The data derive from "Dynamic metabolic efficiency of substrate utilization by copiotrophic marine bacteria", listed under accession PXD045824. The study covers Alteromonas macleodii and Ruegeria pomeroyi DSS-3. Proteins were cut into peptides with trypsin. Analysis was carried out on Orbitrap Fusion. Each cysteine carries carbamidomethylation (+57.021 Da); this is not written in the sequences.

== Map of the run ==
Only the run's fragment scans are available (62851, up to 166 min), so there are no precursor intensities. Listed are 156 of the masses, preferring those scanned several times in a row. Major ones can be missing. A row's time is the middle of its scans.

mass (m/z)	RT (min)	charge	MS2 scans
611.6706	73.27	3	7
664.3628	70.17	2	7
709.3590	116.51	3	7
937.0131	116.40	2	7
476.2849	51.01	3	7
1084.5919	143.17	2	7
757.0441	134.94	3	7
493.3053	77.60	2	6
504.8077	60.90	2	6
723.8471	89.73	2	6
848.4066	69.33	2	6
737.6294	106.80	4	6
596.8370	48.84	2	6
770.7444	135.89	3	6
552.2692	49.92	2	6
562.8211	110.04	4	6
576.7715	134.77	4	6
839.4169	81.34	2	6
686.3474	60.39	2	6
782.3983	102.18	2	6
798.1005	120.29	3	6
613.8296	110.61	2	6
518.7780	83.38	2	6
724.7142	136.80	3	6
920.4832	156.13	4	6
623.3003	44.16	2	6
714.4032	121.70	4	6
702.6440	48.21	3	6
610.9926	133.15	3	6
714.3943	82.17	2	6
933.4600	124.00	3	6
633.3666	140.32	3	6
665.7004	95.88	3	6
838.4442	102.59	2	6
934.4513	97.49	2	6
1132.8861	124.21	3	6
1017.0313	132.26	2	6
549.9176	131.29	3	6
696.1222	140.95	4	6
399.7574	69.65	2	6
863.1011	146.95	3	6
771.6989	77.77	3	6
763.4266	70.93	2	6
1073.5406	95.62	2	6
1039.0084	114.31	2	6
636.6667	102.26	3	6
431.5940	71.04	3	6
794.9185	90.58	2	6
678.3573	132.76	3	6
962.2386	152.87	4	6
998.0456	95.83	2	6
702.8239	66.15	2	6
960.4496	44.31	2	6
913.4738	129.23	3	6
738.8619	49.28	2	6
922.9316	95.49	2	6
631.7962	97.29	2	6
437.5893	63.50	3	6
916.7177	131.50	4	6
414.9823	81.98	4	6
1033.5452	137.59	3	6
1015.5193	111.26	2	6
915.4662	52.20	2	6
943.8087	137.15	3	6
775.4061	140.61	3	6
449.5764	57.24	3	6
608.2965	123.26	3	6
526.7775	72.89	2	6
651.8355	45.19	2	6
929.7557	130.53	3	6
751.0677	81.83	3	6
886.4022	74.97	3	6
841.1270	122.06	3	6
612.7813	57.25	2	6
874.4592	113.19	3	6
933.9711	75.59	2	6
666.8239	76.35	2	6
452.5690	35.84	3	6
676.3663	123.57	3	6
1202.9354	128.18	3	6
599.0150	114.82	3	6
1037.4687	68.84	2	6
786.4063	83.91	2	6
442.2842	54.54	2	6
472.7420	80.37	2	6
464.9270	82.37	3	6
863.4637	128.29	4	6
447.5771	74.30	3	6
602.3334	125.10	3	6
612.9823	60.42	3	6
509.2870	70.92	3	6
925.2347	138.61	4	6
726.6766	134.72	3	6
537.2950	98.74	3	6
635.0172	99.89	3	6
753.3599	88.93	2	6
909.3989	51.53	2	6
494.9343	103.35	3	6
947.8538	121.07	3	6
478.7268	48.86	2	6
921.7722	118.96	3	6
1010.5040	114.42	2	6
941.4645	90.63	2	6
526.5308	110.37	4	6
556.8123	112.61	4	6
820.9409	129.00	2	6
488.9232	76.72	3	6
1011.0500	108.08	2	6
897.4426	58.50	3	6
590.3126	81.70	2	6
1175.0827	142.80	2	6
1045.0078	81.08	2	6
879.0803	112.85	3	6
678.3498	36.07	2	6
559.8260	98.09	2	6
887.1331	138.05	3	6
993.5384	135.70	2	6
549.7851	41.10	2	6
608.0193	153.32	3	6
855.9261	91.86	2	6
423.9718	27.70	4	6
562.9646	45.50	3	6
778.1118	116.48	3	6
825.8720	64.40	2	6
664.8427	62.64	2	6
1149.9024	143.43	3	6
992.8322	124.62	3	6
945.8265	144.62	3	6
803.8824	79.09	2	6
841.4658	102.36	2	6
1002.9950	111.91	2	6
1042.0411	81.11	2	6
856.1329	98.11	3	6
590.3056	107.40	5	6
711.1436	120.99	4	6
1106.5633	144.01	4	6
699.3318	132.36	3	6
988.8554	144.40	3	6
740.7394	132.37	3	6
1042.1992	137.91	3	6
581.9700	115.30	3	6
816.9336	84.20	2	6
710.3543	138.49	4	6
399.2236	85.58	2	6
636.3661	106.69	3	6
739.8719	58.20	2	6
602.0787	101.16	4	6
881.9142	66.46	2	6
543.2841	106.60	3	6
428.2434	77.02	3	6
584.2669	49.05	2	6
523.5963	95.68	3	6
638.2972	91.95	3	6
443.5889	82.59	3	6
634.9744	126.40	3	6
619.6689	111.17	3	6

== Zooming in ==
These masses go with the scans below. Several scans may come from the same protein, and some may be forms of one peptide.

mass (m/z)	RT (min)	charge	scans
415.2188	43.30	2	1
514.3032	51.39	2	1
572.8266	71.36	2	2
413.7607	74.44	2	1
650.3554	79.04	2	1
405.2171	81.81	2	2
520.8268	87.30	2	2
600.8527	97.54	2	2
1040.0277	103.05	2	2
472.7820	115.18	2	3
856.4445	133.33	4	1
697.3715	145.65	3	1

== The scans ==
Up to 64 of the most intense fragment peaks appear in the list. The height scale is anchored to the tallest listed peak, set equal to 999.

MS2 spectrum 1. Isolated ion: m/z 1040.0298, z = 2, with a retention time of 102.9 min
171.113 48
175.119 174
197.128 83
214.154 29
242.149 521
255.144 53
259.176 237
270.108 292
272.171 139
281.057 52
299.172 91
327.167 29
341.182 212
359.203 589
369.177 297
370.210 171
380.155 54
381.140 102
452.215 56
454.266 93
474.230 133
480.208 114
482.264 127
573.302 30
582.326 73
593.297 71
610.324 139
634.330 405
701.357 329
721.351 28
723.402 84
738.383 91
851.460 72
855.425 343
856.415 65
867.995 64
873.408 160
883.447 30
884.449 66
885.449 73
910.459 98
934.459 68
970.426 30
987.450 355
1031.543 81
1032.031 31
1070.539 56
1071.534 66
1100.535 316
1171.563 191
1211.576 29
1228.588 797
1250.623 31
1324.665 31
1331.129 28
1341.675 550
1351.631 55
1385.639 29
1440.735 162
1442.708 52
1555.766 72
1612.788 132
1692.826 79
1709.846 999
Peak identities: y1 +R 175.119, y2 +P 272.171, y3 +S 359.203, y4 +D 474.230, y5 +V 573.302, y6 +Q 701.357, y8 +GD 873.408, y9 +N 987.450, y10 +I 1100.535, y11 +A 1171.563, y12 +G 1228.588, y13 +L 1341.675, y14 +V 1440.735, y15 +D 1555.766, y16 +G 1612.788, y17 +P 1709.846, y17^2+ 855.425, b3 +AGL 242.149, b4 +Q 370.210, b8 738.383, b9 +L 851.460, y2-NH3 255.144, y9-NH3 970.426, y17-NH3 1692.826, b8-NH3 721.351, a3 214.154, GL internal 171.113, PGD internal 270.108, GLQ internal 299.172, PGDV internal 369.177, PGDVL internal 482.264
Putative peptide: AGLQPGDVLGAINGDQVDSPR
Match confidence: very high, 99%
Other contenders: none in contention
Protein: Periplasmic serine protease, DO/DeqQ family (SPO0514, Q5LW29)

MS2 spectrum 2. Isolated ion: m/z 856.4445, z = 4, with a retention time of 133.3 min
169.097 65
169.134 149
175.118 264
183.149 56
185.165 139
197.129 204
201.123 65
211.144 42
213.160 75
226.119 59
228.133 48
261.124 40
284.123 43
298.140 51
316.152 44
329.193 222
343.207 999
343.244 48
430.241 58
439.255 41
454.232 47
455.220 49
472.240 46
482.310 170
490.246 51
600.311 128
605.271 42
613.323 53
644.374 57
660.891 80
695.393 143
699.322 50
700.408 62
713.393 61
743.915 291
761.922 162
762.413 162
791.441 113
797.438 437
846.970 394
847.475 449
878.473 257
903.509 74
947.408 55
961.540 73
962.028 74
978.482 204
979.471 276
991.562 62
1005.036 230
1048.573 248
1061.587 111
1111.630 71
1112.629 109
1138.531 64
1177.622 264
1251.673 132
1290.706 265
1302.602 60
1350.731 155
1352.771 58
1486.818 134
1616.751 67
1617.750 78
Peak identities: y1 +R 175.118, y3 +PA 343.207, y12^2+ 660.891, y14^2+ +SD 761.922, y15^2+ +A 797.438, y16^2+ +V 846.970, y17^2+ +I 903.509, b6 613.323, b12 1138.531, b16 1616.751, y9-NH3 991.562, GPE internal 284.123, LSD-H2O internal 298.140, LSD internal 316.152, y16^2+ isotope 847.475, b16 isotope 1617.750
Putative peptide: VGDDLLGPEQGGYLSDIVASDAQLRPLLADPAR via the M+1 peak
Match confidence: high, 90%
Other contenders: none in contention
Protein: Metallo-beta-lactamase domain-containing protein (SPO1373, Q5LTP0)

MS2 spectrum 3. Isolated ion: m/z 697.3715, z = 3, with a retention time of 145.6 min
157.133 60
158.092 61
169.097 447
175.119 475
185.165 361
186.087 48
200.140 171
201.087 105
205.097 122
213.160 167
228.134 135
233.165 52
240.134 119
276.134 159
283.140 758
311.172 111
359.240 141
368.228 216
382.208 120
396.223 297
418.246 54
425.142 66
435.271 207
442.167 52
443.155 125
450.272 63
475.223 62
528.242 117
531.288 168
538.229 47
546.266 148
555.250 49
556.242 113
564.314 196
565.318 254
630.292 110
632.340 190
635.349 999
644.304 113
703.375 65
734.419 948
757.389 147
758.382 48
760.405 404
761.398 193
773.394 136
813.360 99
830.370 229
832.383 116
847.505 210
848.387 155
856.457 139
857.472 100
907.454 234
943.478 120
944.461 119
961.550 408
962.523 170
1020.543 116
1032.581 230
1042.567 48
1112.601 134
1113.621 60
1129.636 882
Peak identities: y1 +R 175.119, y3 +FL 435.271, y4 +E 564.314, y5 +A 635.349, y6 +V 734.419, y7 +L 847.505, y8 +N 961.550, y9 +A 1032.581, y10 +P 1129.636, y10^2+ 565.318, b8 630.292, b10 +FA 848.387, y1-NH3 158.092, y3-NH3 418.246, y10-NH3 1112.601, b6-H2O 442.167, b6-NH3 443.155, b7-H2O 555.250, b7-NH3 556.242, b10-H2O 830.370, PA internal 169.097, LV-CO internal 185.165, AN internal 186.087, NL-CO internal 200.140, AE internal 201.087, GF internal 205.097, LV internal 213.160, NL internal 228.134, GFA internal 276.134, PAN internal 283.140, IPAN internal 396.223
Putative peptide: SGGSNGIGFAIPANLVAEFLR
Match confidence: very high, 99%
Other contenders: none in contention
Protein: Periplasmic serine protease, DO/DeqQ family (SPO0514, Q5LW29)

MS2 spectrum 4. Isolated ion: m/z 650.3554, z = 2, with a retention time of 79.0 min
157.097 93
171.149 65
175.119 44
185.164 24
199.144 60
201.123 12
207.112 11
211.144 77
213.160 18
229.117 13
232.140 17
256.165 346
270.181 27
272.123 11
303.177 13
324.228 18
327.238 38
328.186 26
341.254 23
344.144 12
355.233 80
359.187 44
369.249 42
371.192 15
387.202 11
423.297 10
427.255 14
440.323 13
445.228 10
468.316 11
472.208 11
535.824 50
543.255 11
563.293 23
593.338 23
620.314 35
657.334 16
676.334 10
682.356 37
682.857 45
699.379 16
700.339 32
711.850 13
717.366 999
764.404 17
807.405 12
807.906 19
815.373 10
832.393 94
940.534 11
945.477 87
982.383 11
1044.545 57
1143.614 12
Peak identities: y1 +R 175.119, y3 +GA 303.177, y5 +PY 563.293, y6 +G 620.314, y7 +P 717.366, y7^2+ 359.187, y8 +D 832.393, y9 +L 945.477, y10 +V 1044.545, y11 +V 1143.614, b2 +GV 157.097, b3 +V 256.165, b4 +V 355.233, b5 +L 468.316, y7-NH3 700.339, y8-NH3 815.373, a4 327.238, a5 440.323, VV-CO internal 171.149, VL-CO internal 185.164, VV internal 199.144, LD-CO internal 201.123, VL internal 213.160, LD internal 229.117, VLD internal 328.186, VVLD internal 427.255, PGPYGA internal 543.255
Putative peptide: GVVVLDPGPYGAR
Match confidence: very high, 99%
Other contenders: none in contention
Protein: Periplasmic serine protease, DO/DeqQ family (SPO0514, Q5LW29)

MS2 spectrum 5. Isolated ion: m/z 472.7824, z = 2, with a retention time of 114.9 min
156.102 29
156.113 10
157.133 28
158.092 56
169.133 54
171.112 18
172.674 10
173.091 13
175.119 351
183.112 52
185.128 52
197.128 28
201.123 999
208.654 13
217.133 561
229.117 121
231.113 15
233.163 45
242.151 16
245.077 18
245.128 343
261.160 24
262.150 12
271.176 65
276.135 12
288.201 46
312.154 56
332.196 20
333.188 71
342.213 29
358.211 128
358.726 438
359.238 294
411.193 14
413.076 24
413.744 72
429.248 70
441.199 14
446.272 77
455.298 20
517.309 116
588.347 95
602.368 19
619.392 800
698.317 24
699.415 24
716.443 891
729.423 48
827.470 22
Peak identities: y1 +R 175.119, y2 +L 288.201, y3 +A 359.238, y5 +FL 619.392, y6 +P 716.443, y6^2+ 358.726, b2 +DL 229.117, y1-NH3 158.092, y2-NH3 271.176, y3-NH3 342.213, y4-NH3 455.298, y5-NH3 602.368, y6-NH3 699.415, a2 201.123, LA-CO internal 157.133, LA internal 185.128, PF-CO internal 217.133, FL-CO internal 233.163, PF internal 245.128, FL internal 261.160, FLA internal 332.196, LPF internal 358.211, PFLA internal 429.248
Putative peptide: DLPFLALR
Match confidence: very high, 99%
Other contenders: none in contention
Protein: Periplasmic serine protease, DO/DeqQ family (SPO0514, Q5LW29)

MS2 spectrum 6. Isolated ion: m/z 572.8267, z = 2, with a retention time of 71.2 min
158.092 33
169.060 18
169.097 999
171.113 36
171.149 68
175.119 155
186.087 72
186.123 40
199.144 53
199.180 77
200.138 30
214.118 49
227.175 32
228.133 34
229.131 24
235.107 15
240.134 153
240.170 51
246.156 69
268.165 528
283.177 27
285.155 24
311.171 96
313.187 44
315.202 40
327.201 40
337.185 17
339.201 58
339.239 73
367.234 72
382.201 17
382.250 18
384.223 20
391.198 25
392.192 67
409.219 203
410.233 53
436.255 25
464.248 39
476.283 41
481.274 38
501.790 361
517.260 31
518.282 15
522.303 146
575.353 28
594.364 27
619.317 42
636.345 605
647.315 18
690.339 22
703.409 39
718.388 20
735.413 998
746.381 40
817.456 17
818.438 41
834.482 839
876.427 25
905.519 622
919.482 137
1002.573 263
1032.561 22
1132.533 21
Peak identities: y1 +R 175.119, y2 +A 246.156, y3 +Y 409.219, y4 +I 522.303, y5 +N 636.345, y6 +V 735.413, y7 +V 834.482, y8 +A 905.519, y9 +P 1002.573, y9^2+ 501.790, b3 +AAP 240.134, b4 +A 311.171, y1-NH3 158.092, y2-NH3 229.131, y3-NH3 392.192, y5-NH3 619.317, y6-NH3 718.388, y7-NH3 817.456, a4 283.177, AP internal 169.097, AV internal 171.113, VV-CO internal 171.149, VN-CO internal 186.123, VV internal 199.144, NI-CO internal 200.138, VN internal 214.118, NI internal 228.133, YA internal 235.107, PAV internal 268.165, VVN internal 313.187, VNI internal 327.201, APAV internal 339.201, PAVV internal 367.234, AVVN internal 384.223, NIY internal 391.198, PAVVN internal 481.274, PAVVNI internal 594.364
Putative peptide: AAPAVVNIYAR
Match confidence: very high, 99%
Other contenders: none in contention
Protein: Periplasmic serine protease, DO/DeqQ family (SPO0514, Q5LW29)
Probable second peptide in the scan: ILTDQVSLTR, 2+, precursor 573.33. Ions: b2 227.175, y4 476.283, y5 575.353, y6 703.409, y7 818.438, y8 919.482, y9 1032.561

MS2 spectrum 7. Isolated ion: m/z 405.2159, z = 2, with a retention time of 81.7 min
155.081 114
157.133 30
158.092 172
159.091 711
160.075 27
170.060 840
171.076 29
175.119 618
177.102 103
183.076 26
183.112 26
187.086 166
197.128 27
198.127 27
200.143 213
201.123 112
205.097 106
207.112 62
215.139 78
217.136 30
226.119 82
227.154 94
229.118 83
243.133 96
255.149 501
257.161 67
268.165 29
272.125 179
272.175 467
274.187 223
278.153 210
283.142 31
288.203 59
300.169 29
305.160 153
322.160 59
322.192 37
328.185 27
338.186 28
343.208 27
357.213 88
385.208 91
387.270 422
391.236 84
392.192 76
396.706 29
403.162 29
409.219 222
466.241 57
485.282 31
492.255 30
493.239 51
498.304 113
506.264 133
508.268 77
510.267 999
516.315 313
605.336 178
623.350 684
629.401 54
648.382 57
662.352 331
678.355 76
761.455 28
Peak identities: y2 +MK 278.153, y3 +L 391.236, y4 +D 506.264, y5 +V 605.336, y6 +G 662.352, b2 +FG 205.097, b2-H2O 187.086, a2 177.102
Putative peptide: FGVDLMK
Match confidence: high, 90%
Other contenders: none in contention
Protein: Metallo-beta-lactamase domain-containing protein (SPO1373, Q5LTP0)

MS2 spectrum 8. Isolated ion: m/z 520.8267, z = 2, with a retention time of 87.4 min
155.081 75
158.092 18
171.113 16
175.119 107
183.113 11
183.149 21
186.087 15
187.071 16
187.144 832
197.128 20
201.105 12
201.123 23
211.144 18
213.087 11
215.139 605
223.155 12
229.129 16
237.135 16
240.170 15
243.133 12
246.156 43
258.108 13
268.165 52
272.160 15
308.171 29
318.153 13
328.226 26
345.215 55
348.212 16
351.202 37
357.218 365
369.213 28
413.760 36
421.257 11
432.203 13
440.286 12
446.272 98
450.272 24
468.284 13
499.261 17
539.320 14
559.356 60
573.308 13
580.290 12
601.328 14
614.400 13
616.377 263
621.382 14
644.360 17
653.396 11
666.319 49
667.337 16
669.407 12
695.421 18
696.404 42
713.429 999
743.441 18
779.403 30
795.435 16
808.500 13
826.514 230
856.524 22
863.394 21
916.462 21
Peak identities: y1 +R 175.119, y2 +A 246.156, y4 +TV 446.272, y5 +L 559.356, y6 +G 616.377, y7 +P 713.429, y7^2+ 357.218, y8 +L 826.514, y8^2+ 413.760, b2 +TI 215.139, b3 +L 328.226, y1-NH3 158.092, y2-NH3 229.129, y7-H2O 695.421, y7-NH3 696.404, y7-H2O^2+ 348.212, y8-H2O 808.500, b2-H2O 197.128, a2 187.144, PG internal 155.081, GL internal 171.113, TV-H2O internal 183.113, LP-CO internal 183.149, TV internal 201.123, LP internal 211.144, LPG internal 268.165, GLT internal 272.160, PGLT internal 369.213, PGLTV internal 468.284, PGLTVA internal 539.320
Putative peptide: TILPGLTVAR
Match confidence: very high, 99%
Other contenders: none in contention
Protein: Periplasmic serine protease, DO/DeqQ family (SPO0514, Q5LW29)

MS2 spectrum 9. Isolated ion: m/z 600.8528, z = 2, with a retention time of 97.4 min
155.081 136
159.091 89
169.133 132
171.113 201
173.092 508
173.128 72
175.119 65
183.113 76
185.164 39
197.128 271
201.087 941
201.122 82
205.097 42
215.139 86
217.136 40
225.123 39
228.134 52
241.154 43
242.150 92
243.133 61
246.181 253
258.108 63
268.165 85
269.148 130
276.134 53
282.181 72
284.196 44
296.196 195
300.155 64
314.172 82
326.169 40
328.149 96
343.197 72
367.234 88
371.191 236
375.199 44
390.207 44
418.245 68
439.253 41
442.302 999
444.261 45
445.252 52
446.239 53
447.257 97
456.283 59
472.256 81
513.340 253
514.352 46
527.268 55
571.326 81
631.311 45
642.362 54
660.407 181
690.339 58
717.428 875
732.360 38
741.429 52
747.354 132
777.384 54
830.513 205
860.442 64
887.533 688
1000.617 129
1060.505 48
Peak identities: y2 +VK 246.181, y4 +PV 442.302, y5 +A 513.340, y6 +F 660.407, y7 +G 717.428, y8 +L 830.513, y9 +G 887.533, y10 +I 1000.617, b2 +AE 201.087, b3 +I 314.172, b4 +G 371.191, a2 173.092, a4 343.197, PV-CO internal 169.133, IG internal 171.113, PV internal 197.128, GF internal 205.097, EI-CO internal 215.139, EI-H2O internal 225.123, GLG internal 228.134, EI internal 243.133, APV internal 268.165, GFA internal 276.134, IGL internal 284.196, PVV internal 296.196, EIG internal 300.155, APVV internal 367.234, GLGF internal 375.199
Putative peptide: AEIGLGFAPVVK
Match confidence: very high, 99%
Other contenders: none in contention
Protein: Periplasmic serine protease, DO/DeqQ family (SPO0514, Q5LW29)

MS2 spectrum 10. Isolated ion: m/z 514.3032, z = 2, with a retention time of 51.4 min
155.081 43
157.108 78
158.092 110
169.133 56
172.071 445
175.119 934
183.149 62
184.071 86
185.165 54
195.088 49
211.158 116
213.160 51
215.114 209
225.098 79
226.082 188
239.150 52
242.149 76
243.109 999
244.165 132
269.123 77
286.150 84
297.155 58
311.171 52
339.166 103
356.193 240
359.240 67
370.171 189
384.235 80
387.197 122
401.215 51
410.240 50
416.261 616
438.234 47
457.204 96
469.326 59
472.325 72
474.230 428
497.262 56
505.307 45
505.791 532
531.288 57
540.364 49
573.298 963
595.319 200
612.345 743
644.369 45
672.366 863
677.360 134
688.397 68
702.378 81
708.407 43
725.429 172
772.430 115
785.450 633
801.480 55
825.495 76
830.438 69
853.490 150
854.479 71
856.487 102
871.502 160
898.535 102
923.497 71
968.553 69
Peak identities: y1 +R 175.119, y3 +LQ 416.261, y4 +D 531.288, y5 +I 644.369, y6 +Q 772.430, y7 +V 871.502, b3 +RVQ 384.235, b5 +ID 612.345, b6 +L 725.429, b7 +Q 853.490, y1-H2O 157.108, y1-NH3 158.092, y2-NH3 286.150, y7-NH3 854.479, b2-NH3 239.150, b5-NH3 595.319, b6-NH3 708.407, a7 825.495, prec-NH3^2+ 505.791
Putative peptide: RVQIDLQR
Match confidence: very high, 99%
Other contenders: none in contention
Protein: Periplasmic serine protease, DO/DeqQ family (SPO0514, Q5LW29)
Probable second peptide in the scan: NGALVVSPDR, 2+, precursor 514.28. Ions: b2 172.071, b3 243.109, b4 356.193, y3 387.197, y4 474.230, y5 573.298, y6 672.366, y7 785.450, y8 856.487

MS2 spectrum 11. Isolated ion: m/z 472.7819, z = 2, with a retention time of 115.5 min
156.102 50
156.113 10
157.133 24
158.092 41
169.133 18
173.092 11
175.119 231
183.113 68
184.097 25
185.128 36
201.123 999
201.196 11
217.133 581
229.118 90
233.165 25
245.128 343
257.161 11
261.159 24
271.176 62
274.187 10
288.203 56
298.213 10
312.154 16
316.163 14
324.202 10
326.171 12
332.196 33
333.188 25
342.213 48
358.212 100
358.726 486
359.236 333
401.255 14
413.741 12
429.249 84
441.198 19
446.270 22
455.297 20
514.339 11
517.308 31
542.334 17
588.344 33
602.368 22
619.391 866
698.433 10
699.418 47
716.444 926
The same precursor as scan 5. The peaks in common include that scan's b2, y1, y2, y3, y5, y6 and y6^2+.
Peak identities: y1 +R 175.119, y2 +L 288.203, y3 +A 359.236, y5 +FL 619.391, y6 +P 716.444, y6^2+ 358.726, b2 +DL 229.118, b3 +P 326.171, y1-NH3 158.092, y2-NH3 271.176, y3-NH3 342.213, y4-NH3 455.297, y5-NH3 602.368, y6-NH3 699.418, a2 201.123, LA-CO internal 157.133, LA internal 185.128, PF-CO internal 217.133, FL-CO internal 233.165, PF internal 245.128, FL internal 261.159, LAL internal 298.213, FLA internal 332.196, LPF internal 358.212, PFLA internal 429.249, PFLAL internal 542.334
Putative peptide: DLPFLALR
Match confidence: very high, 99%
Other contenders: none in contention
Protein: Periplasmic serine protease, DO/DeqQ family (SPO0514, Q5LW29)

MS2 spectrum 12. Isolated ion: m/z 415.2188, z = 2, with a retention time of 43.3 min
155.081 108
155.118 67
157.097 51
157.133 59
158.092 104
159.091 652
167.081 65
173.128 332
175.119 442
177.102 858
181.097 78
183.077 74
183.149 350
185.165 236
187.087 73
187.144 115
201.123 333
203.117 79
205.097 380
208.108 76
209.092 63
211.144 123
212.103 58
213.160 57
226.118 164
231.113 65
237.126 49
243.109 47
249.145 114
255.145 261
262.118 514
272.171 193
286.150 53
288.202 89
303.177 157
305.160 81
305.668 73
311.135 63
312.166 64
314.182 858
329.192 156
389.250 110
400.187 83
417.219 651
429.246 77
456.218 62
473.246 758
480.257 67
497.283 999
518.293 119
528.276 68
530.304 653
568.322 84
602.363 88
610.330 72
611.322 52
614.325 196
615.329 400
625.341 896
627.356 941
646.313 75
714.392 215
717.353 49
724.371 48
Peak identities: y1 +R 175.119, y2 +P 272.171, y4 +PQ 497.283, y4^2+ 249.145, y5 +A 568.322, y6 +G 625.341, b2 +GF 205.097, b3 +G 262.118, y1-NH3 158.092, y2-NH3 255.145, y4-NH3 480.257, b2-H2O 187.087, a2 177.102, GAP internal 226.118
Putative peptide: GFGAPQPR
Match confidence: very high, 99%
Other contenders: none in contention
Protein: Periplasmic serine protease, DO/DeqQ family (SPO0514, Q5LW29)

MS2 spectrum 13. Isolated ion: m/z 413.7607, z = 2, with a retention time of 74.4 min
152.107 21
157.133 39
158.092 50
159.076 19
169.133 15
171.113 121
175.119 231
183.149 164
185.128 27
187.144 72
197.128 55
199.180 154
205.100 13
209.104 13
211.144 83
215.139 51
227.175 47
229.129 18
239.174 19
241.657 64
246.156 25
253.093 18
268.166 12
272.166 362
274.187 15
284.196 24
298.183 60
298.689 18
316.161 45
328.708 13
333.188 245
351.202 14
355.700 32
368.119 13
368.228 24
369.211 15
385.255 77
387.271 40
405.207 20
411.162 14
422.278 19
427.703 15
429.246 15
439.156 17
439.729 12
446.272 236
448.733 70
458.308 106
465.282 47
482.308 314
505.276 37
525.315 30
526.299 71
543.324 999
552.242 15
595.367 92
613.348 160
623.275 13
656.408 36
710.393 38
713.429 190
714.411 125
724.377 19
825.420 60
Peak identities: y1 +R 175.119, y2 +A 246.156, y3 +S 333.188, y4 +L 446.272, y5 +P 543.324, y5^2+ 272.166, y6 +L 656.408, y6^2+ 328.708, y7 +G 713.429, b2 +LG 171.113, b3 +L 284.196, y1-NH3 158.092, y2-NH3 229.129, y3-NH3 316.161, y4-NH3 429.246, y5-H2O 525.315, y5-NH3 526.299, SA internal 159.076, LP-CO internal 183.149, LP internal 211.144, GLP internal 268.166, PLSA internal 369.211
Putative peptide: LGLPLSAR
Match confidence: very high, 99%
Other contenders: none in contention
Protein: Periplasmic serine protease, DO/DeqQ family (SPO0514, Q5LW29)
Probable second peptide in the scan: ILLADDHALVR, 3+, precursor 412.57. Ions: b2 227.175, y2 274.187, y3 387.271, y4 458.308, y5 595.367, y6 710.393, y7 825.420

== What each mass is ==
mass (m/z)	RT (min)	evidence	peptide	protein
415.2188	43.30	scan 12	GFGAPQPR	Periplasmic serine protease, DO/DeqQ family (Q5LW29)
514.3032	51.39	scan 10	RVQIDLQR	Periplasmic serine protease, DO/DeqQ family (Q5LW29)
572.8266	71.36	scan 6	AAPAVVNIYAR	Periplasmic serine protease, DO/DeqQ family (Q5LW29)
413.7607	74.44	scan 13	LGLPLSAR	Periplasmic serine protease, DO/DeqQ family (Q5LW29)
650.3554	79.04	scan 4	GVVVLDPGPYGAR	Periplasmic serine protease, DO/DeqQ family (Q5LW29)
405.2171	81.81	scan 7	FGVDLMK	Metallo-beta-lactamase domain-containing protein (Q5LTP0)
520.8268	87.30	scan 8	TILPGLTVAR	Periplasmic serine protease, DO/DeqQ family (Q5LW29)
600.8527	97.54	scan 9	AEIGLGFAPVVK	Periplasmic serine protease, DO/DeqQ family (Q5LW29)
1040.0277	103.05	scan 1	AGLQPGDVLGAINGDQVDSPR	Periplasmic serine protease, DO/DeqQ family (Q5LW29)
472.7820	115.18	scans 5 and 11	DLPFLALR	Periplasmic serine protease, DO/DeqQ family (Q5LW29)
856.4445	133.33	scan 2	VGDDLLGPEQGGYLSDIVASDAQLRPLLADPAR via the M+1 peak	Metallo-beta-lactamase domain-containing protein (Q5LTP0)
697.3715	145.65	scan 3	SGGSNGIGFAIPANLVAEFLR	Periplasmic serine protease, DO/DeqQ family (Q5LW29)

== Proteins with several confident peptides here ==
- Scans 1, 3, 4, 5, 6, 8, 9, 10, 11, 12 and 13: 10 peptides of Periplasmic serine protease, DO/DeqQ family (SPO0514, Q5LW29). These scans cover residues 28-39, 41-51, 73-80, 143-150, 230-250, 371-380, 389-430 and 442-449 of its 460 residues.
- Scans 2 and 7: 2 peptides of Metallo-beta-lactamase domain-containing protein (SPO1373, Q5LTP0). These scans cover residues 163-195 and 348-354 of its 522 residues.